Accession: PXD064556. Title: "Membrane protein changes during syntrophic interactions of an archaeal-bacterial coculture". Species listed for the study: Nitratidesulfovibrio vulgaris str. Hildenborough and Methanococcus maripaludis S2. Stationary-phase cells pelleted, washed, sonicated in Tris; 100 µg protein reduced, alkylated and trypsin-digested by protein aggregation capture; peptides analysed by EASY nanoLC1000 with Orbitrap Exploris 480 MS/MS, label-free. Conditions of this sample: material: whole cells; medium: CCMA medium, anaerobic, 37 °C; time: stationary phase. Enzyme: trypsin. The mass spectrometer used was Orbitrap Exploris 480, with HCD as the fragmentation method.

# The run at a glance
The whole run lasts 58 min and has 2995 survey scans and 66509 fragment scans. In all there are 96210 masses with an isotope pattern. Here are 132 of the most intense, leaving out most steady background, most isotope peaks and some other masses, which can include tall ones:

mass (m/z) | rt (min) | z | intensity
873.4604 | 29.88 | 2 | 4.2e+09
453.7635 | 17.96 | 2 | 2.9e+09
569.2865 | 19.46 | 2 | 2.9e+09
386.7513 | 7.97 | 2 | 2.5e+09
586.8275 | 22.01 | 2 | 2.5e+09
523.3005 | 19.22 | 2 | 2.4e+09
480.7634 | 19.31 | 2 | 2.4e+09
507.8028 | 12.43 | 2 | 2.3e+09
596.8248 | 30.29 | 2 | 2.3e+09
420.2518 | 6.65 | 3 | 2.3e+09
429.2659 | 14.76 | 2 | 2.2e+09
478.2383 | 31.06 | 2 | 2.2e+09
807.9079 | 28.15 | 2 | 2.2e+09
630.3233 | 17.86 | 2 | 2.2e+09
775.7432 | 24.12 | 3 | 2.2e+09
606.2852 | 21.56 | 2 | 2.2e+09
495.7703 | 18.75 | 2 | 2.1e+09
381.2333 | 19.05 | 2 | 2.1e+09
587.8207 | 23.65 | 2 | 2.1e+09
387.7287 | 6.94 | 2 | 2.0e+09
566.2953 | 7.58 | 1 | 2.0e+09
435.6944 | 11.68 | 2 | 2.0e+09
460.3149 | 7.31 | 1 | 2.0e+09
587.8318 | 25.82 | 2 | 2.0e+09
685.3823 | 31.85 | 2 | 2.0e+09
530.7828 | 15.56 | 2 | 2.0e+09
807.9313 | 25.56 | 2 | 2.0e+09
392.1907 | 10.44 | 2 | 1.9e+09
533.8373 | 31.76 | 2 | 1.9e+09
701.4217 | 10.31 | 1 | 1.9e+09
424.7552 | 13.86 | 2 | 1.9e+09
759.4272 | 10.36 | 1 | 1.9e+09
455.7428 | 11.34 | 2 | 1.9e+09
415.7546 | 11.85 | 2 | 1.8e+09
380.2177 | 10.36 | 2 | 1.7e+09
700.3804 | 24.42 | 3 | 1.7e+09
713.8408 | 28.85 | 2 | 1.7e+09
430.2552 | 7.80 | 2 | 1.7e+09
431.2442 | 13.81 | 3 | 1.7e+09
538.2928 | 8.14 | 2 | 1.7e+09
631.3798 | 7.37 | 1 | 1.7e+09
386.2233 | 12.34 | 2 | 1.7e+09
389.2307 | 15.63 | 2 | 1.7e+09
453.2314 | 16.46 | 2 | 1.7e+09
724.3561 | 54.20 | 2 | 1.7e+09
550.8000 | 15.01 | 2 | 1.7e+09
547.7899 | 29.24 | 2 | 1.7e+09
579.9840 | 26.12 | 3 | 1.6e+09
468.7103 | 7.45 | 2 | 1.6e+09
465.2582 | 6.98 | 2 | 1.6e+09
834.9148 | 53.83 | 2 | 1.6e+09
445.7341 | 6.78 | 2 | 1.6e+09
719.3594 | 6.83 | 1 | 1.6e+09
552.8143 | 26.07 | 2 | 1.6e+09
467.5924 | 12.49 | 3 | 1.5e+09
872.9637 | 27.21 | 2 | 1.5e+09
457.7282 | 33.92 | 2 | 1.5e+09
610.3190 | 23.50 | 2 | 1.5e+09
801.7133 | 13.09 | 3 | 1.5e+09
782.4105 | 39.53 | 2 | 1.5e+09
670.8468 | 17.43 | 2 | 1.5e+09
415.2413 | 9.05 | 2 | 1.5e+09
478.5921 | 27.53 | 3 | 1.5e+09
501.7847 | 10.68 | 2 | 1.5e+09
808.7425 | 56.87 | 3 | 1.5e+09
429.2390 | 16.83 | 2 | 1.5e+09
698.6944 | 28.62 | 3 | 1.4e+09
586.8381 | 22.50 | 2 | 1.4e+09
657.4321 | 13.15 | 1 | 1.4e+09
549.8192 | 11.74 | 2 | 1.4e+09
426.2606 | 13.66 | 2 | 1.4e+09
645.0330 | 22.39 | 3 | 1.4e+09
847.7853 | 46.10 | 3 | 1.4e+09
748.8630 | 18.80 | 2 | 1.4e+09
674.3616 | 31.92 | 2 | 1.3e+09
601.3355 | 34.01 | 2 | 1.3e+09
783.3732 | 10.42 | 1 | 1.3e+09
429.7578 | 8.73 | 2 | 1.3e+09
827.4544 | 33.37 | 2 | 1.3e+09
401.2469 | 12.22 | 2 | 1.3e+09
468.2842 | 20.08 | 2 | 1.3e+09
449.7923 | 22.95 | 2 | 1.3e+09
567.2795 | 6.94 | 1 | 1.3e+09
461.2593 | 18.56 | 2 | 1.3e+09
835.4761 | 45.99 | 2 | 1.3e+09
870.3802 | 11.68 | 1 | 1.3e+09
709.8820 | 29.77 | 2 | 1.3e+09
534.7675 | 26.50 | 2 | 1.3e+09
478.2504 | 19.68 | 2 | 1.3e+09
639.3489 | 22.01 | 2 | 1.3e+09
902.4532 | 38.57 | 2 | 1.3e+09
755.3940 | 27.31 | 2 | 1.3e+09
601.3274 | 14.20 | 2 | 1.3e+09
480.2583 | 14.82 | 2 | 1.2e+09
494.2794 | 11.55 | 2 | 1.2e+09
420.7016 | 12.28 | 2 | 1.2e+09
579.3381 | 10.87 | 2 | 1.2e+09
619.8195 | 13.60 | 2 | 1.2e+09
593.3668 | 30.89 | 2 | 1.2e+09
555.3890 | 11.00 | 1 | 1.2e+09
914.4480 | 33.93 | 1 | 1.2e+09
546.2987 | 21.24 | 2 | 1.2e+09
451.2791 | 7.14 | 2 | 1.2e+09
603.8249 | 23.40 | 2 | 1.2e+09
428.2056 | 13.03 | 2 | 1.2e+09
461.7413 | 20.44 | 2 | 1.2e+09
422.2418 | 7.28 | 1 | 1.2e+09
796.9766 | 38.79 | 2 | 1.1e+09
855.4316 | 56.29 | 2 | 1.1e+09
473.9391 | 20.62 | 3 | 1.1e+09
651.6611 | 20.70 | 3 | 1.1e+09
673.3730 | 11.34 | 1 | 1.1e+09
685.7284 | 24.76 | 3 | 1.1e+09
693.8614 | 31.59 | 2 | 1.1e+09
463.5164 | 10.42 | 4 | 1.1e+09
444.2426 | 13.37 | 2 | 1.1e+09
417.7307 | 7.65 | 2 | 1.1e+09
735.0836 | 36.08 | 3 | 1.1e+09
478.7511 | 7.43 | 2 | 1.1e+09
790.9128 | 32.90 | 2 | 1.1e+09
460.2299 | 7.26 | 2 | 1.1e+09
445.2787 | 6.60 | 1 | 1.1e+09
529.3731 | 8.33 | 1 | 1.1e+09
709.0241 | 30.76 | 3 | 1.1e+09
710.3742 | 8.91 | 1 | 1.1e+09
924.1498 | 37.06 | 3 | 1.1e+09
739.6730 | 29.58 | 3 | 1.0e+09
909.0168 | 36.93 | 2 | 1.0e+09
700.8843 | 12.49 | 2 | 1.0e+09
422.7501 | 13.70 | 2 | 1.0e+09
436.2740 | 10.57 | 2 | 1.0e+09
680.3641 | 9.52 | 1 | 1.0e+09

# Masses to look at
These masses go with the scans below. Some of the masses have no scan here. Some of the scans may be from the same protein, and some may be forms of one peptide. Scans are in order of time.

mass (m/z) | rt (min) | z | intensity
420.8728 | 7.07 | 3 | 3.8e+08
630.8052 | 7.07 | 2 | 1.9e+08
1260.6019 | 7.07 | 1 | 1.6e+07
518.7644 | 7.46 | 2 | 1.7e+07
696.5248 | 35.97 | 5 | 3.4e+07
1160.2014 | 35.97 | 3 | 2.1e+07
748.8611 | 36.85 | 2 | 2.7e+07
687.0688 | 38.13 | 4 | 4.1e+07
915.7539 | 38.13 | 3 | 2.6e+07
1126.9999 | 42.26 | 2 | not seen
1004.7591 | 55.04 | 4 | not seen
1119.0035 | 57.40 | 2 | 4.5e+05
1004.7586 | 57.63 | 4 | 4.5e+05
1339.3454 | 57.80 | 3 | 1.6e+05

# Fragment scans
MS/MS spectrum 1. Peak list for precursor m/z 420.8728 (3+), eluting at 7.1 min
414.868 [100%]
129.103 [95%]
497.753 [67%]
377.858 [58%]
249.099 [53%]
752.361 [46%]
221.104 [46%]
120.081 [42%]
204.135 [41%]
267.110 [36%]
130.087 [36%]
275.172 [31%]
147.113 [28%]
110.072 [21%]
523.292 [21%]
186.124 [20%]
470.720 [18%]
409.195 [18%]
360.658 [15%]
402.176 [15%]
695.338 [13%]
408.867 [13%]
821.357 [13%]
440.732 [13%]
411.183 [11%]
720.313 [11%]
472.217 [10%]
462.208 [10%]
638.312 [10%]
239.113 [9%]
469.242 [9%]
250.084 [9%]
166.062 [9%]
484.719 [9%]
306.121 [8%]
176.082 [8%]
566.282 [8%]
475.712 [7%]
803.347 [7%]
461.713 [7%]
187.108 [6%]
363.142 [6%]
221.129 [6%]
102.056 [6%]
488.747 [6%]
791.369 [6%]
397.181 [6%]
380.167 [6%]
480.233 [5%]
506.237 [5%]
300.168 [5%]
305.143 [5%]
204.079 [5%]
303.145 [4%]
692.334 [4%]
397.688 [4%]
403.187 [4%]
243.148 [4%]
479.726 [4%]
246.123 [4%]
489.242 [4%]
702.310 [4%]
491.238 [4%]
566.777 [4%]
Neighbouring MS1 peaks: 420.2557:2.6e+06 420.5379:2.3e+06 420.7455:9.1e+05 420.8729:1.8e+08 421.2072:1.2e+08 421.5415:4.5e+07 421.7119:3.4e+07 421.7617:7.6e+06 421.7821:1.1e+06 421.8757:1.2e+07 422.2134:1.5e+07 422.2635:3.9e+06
Peptide matches:
1. EHGGKGGDTFAGK 99%
What each peak is:
414.868  parent-18^3
129.103  y1-18
497.753  y11^2
377.858  y12^3
249.099  b2-18
752.361  y8
120.081  Imm-F
204.135  y2
267.110  b2
130.087  y1-17
275.172  y3
147.113  y1
110.072  Imm-H
523.292  y5
186.124  y2-18
360.658  b8-18^2
695.338  y7
821.357  b9-18
440.732  y9^2
411.183  b9-18^2
720.313  b8-18
638.312  y6
239.113  a2
469.242  y10^2
484.719  b10-18^2
306.121  b3-18
566.282  y12^2
187.108  y2-17
363.142  b4-18
102.056  a1
488.747  y11-18^2
300.168  int GGKG
303.145  b7-18^2
243.148  int GGK
246.123  b5-18^2
489.242  y11-17^2
491.238  b5-18

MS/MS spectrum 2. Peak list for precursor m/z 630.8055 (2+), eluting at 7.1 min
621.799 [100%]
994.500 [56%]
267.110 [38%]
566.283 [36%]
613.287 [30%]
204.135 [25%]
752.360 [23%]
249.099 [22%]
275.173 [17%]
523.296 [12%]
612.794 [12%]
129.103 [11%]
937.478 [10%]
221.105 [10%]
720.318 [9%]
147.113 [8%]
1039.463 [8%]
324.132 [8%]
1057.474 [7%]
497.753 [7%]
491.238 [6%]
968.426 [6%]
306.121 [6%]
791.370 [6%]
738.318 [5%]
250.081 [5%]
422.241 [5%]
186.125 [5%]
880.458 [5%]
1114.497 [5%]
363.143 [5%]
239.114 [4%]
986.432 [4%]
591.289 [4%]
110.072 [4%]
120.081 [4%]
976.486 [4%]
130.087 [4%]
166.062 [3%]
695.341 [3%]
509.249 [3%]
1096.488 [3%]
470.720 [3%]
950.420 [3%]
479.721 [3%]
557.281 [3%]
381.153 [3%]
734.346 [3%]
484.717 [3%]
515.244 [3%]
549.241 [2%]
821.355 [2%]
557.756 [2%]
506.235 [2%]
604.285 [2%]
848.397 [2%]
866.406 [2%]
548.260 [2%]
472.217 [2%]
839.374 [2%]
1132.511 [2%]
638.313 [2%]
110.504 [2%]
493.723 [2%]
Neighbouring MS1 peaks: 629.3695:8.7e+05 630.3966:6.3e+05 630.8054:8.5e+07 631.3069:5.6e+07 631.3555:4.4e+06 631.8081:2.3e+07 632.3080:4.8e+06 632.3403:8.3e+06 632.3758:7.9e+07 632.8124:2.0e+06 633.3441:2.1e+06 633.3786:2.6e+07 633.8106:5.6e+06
Same neutral mass as scan 1, in a different charge state and at about the same time. Recurring here: that scan's y1, y2, y3, y6, y7, y8, y11^2 and y12^2.
Peptide matches:
1. EHGGKGGDTFAGK 99%
What each peak is:
621.799  parent-18^2
994.500  y11
267.110  b2
566.283  y12^2
204.135  y2
752.360  y8
249.099  b2-18
275.173  y3
129.103  y1-18
937.478  y10
147.113  y1
1039.463  b11-18
324.132  b3
1057.474  b11
497.753  y11^2
491.238  b5-18
968.426  b10-18
306.121  b3-18
738.318  b8
422.241  y4
186.125  y2-18
880.458  y9
1114.497  b12
363.143  b4-18
239.114  a2
986.432  b10
110.072  Imm-H
120.081  Imm-F
976.486  y11-18
130.087  y1-17
695.341  y7
509.249  b5
1096.488  b12-18
557.281  y12-18^2
381.153  b4
734.346  y8-18
484.717  b10-18^2
549.241  b6-17
821.355  b9-18
557.756  b12^2
548.260  b6-18
839.374  b9
638.313  y6
493.723  b10^2

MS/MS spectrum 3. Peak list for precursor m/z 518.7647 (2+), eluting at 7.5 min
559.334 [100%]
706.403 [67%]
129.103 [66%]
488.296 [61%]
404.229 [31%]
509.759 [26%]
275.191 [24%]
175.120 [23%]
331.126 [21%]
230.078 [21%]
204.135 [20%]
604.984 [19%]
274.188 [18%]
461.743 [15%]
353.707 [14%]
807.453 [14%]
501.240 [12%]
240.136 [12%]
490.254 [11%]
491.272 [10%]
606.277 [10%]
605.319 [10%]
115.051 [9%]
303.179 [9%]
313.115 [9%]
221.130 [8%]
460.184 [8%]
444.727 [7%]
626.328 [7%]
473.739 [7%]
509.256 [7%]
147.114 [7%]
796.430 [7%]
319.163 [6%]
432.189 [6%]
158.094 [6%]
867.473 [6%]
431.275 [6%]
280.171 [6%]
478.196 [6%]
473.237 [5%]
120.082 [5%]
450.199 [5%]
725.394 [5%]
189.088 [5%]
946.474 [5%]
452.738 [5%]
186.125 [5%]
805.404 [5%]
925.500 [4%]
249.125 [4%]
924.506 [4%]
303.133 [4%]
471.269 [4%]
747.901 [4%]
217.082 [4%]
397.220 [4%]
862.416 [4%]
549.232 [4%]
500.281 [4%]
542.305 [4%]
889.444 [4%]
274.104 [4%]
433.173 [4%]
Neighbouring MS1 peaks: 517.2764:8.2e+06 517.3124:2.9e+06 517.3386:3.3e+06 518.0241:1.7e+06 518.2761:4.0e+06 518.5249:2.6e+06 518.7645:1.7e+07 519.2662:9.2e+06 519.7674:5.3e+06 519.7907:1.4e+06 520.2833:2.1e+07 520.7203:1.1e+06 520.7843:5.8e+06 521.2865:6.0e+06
Peptide matches:
1. GGDTFAGKQR 99%
What each peak is:
559.334  y5
706.403  y6
488.296  y4
404.229  y7^2
509.759  parent-18^2
175.120  y1
331.126  b4
230.078  b3
461.743  y8^2
353.707  y6^2
807.453  y7
490.254  y9^2
115.051  b2
303.179  y2
313.115  b4-18
221.130  int TF-28
460.184  b5-18
158.094  y1-17
431.275  y3
280.171  y5^2
478.196  b5
120.082  Imm-F
450.199  a5
189.088  int DT-28
452.738  y8-18^2
186.125  int GK
249.125  int TF
303.133  a4
471.269  y4-17
217.082  int DT
862.416  b9
549.232  b6
542.305  y5-17
274.104  int GDT

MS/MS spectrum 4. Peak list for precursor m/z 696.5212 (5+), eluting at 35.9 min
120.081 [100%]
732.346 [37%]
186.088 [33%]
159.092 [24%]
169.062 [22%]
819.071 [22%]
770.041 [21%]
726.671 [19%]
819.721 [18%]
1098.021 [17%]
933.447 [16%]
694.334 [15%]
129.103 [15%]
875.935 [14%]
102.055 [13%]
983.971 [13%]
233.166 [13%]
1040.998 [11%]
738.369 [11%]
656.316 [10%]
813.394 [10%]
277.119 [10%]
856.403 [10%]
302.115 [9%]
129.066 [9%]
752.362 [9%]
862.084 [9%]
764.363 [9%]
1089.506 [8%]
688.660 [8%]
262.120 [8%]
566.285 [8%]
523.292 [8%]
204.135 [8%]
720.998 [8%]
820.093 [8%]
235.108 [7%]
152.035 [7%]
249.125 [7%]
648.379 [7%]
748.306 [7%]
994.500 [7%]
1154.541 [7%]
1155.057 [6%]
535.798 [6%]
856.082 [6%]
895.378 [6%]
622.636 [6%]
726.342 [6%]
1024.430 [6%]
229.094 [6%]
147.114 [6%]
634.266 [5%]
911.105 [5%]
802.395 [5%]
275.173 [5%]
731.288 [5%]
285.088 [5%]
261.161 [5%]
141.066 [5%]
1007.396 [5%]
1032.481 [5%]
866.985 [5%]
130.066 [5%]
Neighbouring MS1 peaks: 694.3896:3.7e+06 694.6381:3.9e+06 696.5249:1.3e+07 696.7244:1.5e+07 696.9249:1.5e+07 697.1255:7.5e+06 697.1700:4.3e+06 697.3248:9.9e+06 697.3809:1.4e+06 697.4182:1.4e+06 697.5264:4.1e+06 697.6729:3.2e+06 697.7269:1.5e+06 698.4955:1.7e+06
Against scan 1, the neutral mass is about 2217.97 Da heavier. Recurring here: that scan's y1, y2, y3, y5, y8 and y12^2.
Peptide matches:
1. GQWDFNFEFLNNTDFQSKEHGGKGGDTFAGK 99%
What each peak is:
120.081  Imm-F
732.346  y21^3
186.088  b2
159.092  Imm-W
169.062  b2-17
819.071  y23^3
770.041  y22^3
1098.021  y21^2
933.447  y18^2
694.334  y20^3
129.103  y1-18
875.935  y17^2
102.055  Imm-E
983.971  y19^2
233.166  int FL-28
1040.998  y20^2
738.369  y15^2
656.316  y19^3
277.119  int FE
302.115  int WD
129.066  int AG
752.362  y8
862.084  y24^3
1089.506  y21-17^2
262.120  int FN
566.285  y12^2
523.292  y5
204.135  y2
249.125  int TF
748.306  b6
994.500  y11
895.378  b7
622.636  y18^3
1024.430  b8
229.094  int NN
147.114  y1
634.266  b5
911.105  y25^3
802.395  y16^2
275.173  y3
731.288  b6-17
261.161  int FL
1007.396  b8-17
1032.481  y20-17^2

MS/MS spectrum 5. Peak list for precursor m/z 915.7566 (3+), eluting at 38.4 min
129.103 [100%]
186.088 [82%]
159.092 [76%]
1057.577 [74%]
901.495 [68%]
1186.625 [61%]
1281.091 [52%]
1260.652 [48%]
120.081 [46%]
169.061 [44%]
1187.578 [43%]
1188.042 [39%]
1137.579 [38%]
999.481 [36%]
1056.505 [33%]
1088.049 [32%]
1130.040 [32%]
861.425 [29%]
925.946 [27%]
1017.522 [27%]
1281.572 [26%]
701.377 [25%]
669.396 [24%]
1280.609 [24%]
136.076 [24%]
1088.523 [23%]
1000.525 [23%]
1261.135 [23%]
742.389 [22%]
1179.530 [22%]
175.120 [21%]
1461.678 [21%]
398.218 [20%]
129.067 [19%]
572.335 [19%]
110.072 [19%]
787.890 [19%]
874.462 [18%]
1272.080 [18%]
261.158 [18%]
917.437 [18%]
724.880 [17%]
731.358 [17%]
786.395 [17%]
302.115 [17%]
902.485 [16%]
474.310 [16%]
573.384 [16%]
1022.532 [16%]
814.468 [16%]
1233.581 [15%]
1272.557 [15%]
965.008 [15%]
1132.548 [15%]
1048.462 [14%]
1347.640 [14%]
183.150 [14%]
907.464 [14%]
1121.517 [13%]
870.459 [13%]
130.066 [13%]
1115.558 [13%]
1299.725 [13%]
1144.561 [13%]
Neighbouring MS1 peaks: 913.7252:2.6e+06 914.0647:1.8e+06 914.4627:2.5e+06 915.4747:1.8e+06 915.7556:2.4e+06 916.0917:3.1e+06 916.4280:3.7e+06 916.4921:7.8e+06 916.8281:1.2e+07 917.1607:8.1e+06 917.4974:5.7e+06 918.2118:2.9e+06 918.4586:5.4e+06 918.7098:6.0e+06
Peptide matches:
1. GQWDFNFEFLNNTDFQSKEHGGK 99%
What each peak is:
129.103  y1-18
186.088  b2
159.092  Imm-W
120.081  Imm-F
169.061  b2-17
999.481  y17^2
1056.505  y18^2
1130.040  y19^2
861.425  y15^2
925.946  y16^2
1017.522  y9
742.389  y7
1461.678  y13
398.218  y4
110.072  Imm-H
787.890  y14^2
1272.080  y21-17^2
261.158  y3
917.437  y16-17^2
1132.548  y10
1347.640  y12
1121.517  y19-17^2
870.459  y8
Likely co-fragmented peptide: KVFVVMDKSGIDEIEGVSIEHLFR/3 at m/z 916.49, with y1 175.120, b4 474.310, y4 572.335, b5 573.384, y5 701.377, y6 814.468, y7 901.495, y10 1186.625, y11 1299.725

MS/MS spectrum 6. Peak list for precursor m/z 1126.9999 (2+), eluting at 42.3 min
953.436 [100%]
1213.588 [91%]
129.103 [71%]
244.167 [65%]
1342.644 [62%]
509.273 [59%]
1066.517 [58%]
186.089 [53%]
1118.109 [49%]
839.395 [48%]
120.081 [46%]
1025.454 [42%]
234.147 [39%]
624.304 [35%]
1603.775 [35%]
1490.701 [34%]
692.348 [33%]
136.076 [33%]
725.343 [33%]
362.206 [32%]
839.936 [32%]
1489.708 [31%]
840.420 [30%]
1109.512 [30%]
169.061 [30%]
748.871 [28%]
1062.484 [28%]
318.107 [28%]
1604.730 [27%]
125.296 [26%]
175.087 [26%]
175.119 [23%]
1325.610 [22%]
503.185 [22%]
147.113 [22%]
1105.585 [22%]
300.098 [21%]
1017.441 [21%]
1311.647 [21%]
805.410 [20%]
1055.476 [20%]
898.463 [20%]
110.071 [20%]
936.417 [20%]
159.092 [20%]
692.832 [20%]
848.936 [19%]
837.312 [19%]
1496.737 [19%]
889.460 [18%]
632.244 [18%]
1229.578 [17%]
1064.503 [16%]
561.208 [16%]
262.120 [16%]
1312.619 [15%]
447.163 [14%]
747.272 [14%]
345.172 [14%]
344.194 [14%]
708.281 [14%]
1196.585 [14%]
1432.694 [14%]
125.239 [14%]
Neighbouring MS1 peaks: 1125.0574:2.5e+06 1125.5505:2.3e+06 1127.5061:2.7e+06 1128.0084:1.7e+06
Peptide matches:
1. GQW[+15.9949]DFNFEFLNNTDFQSK 75%
2. another sequence or form 25%
What each peak is:
953.436  y8
1213.588  y10
129.103  y1-18
1342.644  y11
509.273  y4
1066.517  y9
186.089  b2
839.395  y7
120.081  Imm-F
1025.454  y16-18^2
234.147  y2
624.304  y5
1603.775  y13
1490.701  y12 iso1
725.343  y6
362.206  y3
1489.708  y12
169.061  b2-17
1325.610  y11-17
503.185  b4
147.113  y1
936.417  y8-17
159.092  Imm-W
632.244  b5-18
262.120  int FN
747.272  b6-17
345.172  y3-17
344.194  y3-18
1196.585  y10-17

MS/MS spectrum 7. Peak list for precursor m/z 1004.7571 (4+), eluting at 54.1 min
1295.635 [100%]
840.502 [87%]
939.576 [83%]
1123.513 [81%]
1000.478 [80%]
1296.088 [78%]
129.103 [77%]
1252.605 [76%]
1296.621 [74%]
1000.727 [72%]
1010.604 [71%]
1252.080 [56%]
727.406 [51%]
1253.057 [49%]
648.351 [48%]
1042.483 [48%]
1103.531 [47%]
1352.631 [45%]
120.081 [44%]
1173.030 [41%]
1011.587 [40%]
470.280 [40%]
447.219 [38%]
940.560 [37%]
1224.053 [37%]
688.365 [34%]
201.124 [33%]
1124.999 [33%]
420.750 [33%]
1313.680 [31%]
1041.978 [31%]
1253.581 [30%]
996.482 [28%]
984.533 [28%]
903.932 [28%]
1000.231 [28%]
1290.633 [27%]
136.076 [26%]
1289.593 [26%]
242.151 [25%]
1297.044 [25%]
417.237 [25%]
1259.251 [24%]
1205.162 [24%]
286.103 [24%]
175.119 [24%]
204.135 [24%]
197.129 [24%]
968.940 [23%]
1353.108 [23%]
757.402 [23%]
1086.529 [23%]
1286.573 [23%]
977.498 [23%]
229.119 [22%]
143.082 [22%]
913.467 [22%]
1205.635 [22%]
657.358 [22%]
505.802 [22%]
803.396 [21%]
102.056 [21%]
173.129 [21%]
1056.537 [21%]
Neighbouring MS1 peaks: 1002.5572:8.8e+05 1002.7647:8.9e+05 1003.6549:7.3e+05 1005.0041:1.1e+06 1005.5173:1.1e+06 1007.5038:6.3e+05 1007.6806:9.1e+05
Peptide matches:
1. LRTQIDIVASESLSGTVYFEMGDTIWGKDDGALGADGK 90%
What each peak is:
840.502  b7
939.576  b8
1123.513  y21^2
1000.478  parent-17^4
129.103  y1-18
1000.727  parent-17^4 iso1
1010.604  b9
1252.080  y24^2
727.406  b6
648.351  b12-18^2
1042.483  y20^2 iso1
1103.531  y12
120.081  Imm-F
1173.030  y22^2
470.280  b8^2
447.219  y5
688.365  y8
201.124  int SL
420.750  b7^2
1041.978  y20^2
903.932  y18^2
1000.231  parent-18^4
1290.633  b37^3
136.076  Imm-Y
1289.593  y13
242.151  int QI
204.135  y2
757.402  b14^2
1286.573  y25-18^2
229.119  int ID
657.358  b12^2
505.802  b9^2
803.396  y9
102.056  Imm-E
173.129  int SL-28

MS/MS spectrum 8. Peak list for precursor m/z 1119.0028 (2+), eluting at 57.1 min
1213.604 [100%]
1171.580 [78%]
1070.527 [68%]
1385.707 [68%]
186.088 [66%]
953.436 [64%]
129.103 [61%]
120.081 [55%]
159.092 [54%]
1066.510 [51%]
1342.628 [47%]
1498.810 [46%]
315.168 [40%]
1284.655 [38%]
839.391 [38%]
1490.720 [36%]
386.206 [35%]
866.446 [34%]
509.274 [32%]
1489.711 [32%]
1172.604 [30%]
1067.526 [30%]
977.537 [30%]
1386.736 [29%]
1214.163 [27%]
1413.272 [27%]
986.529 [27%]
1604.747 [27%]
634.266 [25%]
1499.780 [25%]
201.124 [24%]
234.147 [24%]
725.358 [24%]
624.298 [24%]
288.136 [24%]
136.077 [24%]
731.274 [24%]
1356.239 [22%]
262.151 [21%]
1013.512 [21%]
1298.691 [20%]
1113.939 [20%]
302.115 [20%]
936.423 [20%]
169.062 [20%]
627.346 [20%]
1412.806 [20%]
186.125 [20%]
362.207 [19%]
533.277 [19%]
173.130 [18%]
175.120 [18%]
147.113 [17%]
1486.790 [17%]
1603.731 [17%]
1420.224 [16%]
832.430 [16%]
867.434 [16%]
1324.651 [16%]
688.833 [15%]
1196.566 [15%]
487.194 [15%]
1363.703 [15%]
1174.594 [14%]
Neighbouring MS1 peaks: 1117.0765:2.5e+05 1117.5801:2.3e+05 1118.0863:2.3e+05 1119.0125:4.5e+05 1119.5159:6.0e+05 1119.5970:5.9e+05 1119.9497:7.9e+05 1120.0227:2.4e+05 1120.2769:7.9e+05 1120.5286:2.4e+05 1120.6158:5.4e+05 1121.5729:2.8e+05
Compared with scan 5, the neutral mass is about 508.26 Da lighter. Shared peaks include scan 5's b2. Shifted by that mass: that scan's y8 to 362.207 (y3 here), y9 to 509.274 (y4 here), y10 to 624.298 (y5 here), y12 to 839.391 (y7 here), y13 to 953.436 (y8 here).
Peptide matches:
1. GQWDFNFEFLNNTDFQSK 99%
What each peak is:
1213.604  y10
186.088  b2
953.436  y8
129.103  y1-18
120.081  Imm-F
159.092  Imm-W
1066.510  y9
1342.628  y11
839.391  y7
1490.720  y12 iso1
509.274  y4
1489.711  y12
1604.747  y13 iso1
634.266  b5
234.147  y2
725.358  y6
624.298  y5
731.274  b6-17
936.423  y8-17
169.062  b2-17
362.207  y3
147.113  y1
1603.731  y13
1196.566  y10-17
487.194  b4
Likely co-fragmented peptide: SLNAFLDAVKDVLASEGKLTLTGFGTFAVESR/3 at m/z 1119.60, with y1 175.120, b2 201.124, y2 262.151, b3 315.168, b4 386.206, b5 533.277, y9 1013.512, y10 1070.527, y11 1171.580, y12 1284.655, y13 1385.707

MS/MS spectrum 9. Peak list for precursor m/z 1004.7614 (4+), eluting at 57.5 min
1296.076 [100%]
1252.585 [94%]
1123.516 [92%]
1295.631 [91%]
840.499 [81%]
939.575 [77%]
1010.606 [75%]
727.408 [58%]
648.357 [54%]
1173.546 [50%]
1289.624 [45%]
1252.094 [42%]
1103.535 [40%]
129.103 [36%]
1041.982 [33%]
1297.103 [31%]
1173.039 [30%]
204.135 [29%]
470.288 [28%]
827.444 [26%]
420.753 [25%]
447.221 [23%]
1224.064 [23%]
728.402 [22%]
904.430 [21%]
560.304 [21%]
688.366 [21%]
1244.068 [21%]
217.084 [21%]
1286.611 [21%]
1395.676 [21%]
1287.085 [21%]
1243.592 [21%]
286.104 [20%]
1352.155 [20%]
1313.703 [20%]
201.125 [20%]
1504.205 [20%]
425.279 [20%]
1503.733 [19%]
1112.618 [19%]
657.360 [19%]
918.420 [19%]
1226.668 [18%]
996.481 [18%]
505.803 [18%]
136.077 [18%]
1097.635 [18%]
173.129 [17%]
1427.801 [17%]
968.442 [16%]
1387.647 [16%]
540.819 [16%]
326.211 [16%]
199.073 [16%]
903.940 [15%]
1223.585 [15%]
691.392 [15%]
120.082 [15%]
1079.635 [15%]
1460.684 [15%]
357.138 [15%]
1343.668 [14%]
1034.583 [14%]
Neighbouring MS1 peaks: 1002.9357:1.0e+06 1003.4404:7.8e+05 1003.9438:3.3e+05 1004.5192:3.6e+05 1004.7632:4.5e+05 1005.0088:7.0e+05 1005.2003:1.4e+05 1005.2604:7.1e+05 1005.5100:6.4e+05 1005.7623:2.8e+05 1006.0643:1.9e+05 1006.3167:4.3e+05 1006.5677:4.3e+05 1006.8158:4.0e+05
Same precursor as scan 7, but 3 min later. The peaks in common include scan 7's y5, y8, y12, y18^2, y20^2, y21^2, y22^2 and y24^2.
Peptide matches:
1. LRTQIDIVASESLSGTVYFEMGDTIWGKDDGALGADGK 90%
What each peak is:
1252.585  y24^2 iso1
1123.516  y21^2
840.499  b7
939.575  b8
1010.606  b9
727.408  b6
648.357  b12-18^2
1173.546  y22^2 iso1
1289.624  y13
1252.094  y24^2
1103.535  y12
129.103  y1-18
1041.982  y20^2
1173.039  y22^2
204.135  y2
470.288  b8^2
827.444  b16-18^2
420.753  b7^2
447.221  y5
560.304  y6
688.366  y8
217.084  int SE
1286.611  y25-18^2
1395.676  y27^2
1287.085  y25-17^2
1243.592  y24-17^2
1352.155  y26^2
1313.703  b12
201.125  int SL
1503.733  y15
657.360  b12^2
918.420  y10
1226.668  b11
505.803  b9^2
136.077  Imm-Y
1097.635  b10
173.129  int SL-28
968.442  y19^2
540.819  b10-17^2
199.073  int SE-18
903.940  y18^2
1223.585  y23^2
120.082  Imm-F
1079.635  b10-18

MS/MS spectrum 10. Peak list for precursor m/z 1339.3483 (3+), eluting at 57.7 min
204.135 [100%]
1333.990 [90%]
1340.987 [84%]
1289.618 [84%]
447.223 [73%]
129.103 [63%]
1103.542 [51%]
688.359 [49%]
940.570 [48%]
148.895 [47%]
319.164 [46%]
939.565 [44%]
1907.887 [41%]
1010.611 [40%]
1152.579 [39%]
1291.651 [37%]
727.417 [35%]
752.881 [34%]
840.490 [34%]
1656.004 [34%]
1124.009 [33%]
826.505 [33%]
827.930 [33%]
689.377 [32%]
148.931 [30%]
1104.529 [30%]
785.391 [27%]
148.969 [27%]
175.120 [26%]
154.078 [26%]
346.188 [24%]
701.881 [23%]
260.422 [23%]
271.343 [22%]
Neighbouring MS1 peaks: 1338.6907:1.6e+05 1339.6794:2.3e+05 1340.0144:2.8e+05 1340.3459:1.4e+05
The same neutral mass as scan 9, in a different charge state and at about the same time. The peaks in common include scan 9's b7, b8, b9, y2, y5, y8, y12 and y13.
Peptide matches:
1. LRTQIDIVASESLSGTVYFEMGDTIWGKDDGALGADGK 90%
What each peak is:
204.135  y2
1289.618  y13
447.223  y5
129.103  y1-18
1103.542  y12
688.359  y8
940.570  b8 iso1
319.164  y3
939.565  b8
1010.611  b9
727.417  b6
840.490  b7
827.930  b16-17^2
785.391  y9-18

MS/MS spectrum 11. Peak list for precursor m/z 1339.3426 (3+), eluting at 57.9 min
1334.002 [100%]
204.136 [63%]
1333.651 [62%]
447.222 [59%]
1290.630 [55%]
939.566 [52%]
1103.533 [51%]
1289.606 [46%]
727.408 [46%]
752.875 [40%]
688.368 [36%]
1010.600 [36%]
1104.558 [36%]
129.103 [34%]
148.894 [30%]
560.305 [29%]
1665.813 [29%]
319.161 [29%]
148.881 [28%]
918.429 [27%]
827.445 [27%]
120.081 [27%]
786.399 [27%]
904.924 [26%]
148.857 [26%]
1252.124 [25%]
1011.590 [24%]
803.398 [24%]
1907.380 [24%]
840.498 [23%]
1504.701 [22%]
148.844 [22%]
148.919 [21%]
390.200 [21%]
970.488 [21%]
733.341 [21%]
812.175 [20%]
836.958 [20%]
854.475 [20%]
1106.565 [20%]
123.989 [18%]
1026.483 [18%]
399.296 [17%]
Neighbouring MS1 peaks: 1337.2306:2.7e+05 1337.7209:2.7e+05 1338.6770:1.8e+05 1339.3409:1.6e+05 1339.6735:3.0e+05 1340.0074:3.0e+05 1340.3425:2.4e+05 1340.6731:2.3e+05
The same neutral mass as scan 7, at another charge, but 4 min later. Recurring here: that scan's b8, b9, y2, y5, y8, y9, y12 and y13.
Peptide matches:
1. LRTQIDIVASESLSGTVYFEMGDTIWGKDDGALGADGK 90%
What each peak is:
204.136  y2
1333.651  parent-17^3
447.222  y5
939.566  b8
1103.533  y12
1289.606  y13
727.408  b6
688.368  y8
1010.600  b9
129.103  y1-18
560.305  y6
319.161  y3
918.429  y10
827.445  b16-18^2
120.081  Imm-F
803.398  y9
840.498  b7
390.200  y4

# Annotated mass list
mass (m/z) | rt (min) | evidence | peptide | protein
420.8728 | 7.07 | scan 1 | EHGGKGGDTFAGK | Porin (Q72DY0)
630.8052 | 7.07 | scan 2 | EHGGKGGDTFAGK | Porin (Q72DY0)
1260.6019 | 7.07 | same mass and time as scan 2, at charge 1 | EHGGKGGDTFAGK | Porin (Q72DY0)
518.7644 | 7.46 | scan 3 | GGDTFAGKQR | Porin (Q72DY0)
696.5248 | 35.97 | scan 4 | GQWDFNFEFLNNTDFQSKEHGGKGGDTFAGK | Porin (Q72DY0)
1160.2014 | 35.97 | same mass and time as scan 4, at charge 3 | GQWDFNFEFLNNTDFQSKEHGGKGGDTFAGK | Porin (Q72DY0)
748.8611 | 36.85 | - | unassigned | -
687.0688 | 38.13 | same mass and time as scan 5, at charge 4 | GQWDFNFEFLNNTDFQSKEHGGK | Porin (Q72DY0)
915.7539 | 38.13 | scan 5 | GQWDFNFEFLNNTDFQSKEHGGK | Porin (Q72DY0)
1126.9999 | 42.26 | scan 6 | GQW[+15.9949]DFNFEFLNNTDFQSK (uncertain) | Porin (Q72DY0), if the peptide is right
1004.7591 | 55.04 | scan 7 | LRTQIDIVASESLSGTVYFEMGDTIWGKDDGALGADGK | Porin (Q72DY0)
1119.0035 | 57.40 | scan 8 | GQWDFNFEFLNNTDFQSK | Porin (Q72DY0)
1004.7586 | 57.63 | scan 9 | LRTQIDIVASESLSGTVYFEMGDTIWGKDDGALGADGK | Porin (Q72DY0)
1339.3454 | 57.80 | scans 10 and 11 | LRTQIDIVASESLSGTVYFEMGDTIWGKDDGALGADGK | Porin (Q72DY0)

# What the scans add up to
- Scans 1, 2, 3, 4, 5, 7, 8, 9, 10 and 11: 6 peptides of Porin (DVU_0799, Q72DY0, Nitratidesulfovibrio vulgaris). These scans cover residues 30-100 of its 466 residues. Scan 6 may belong here too.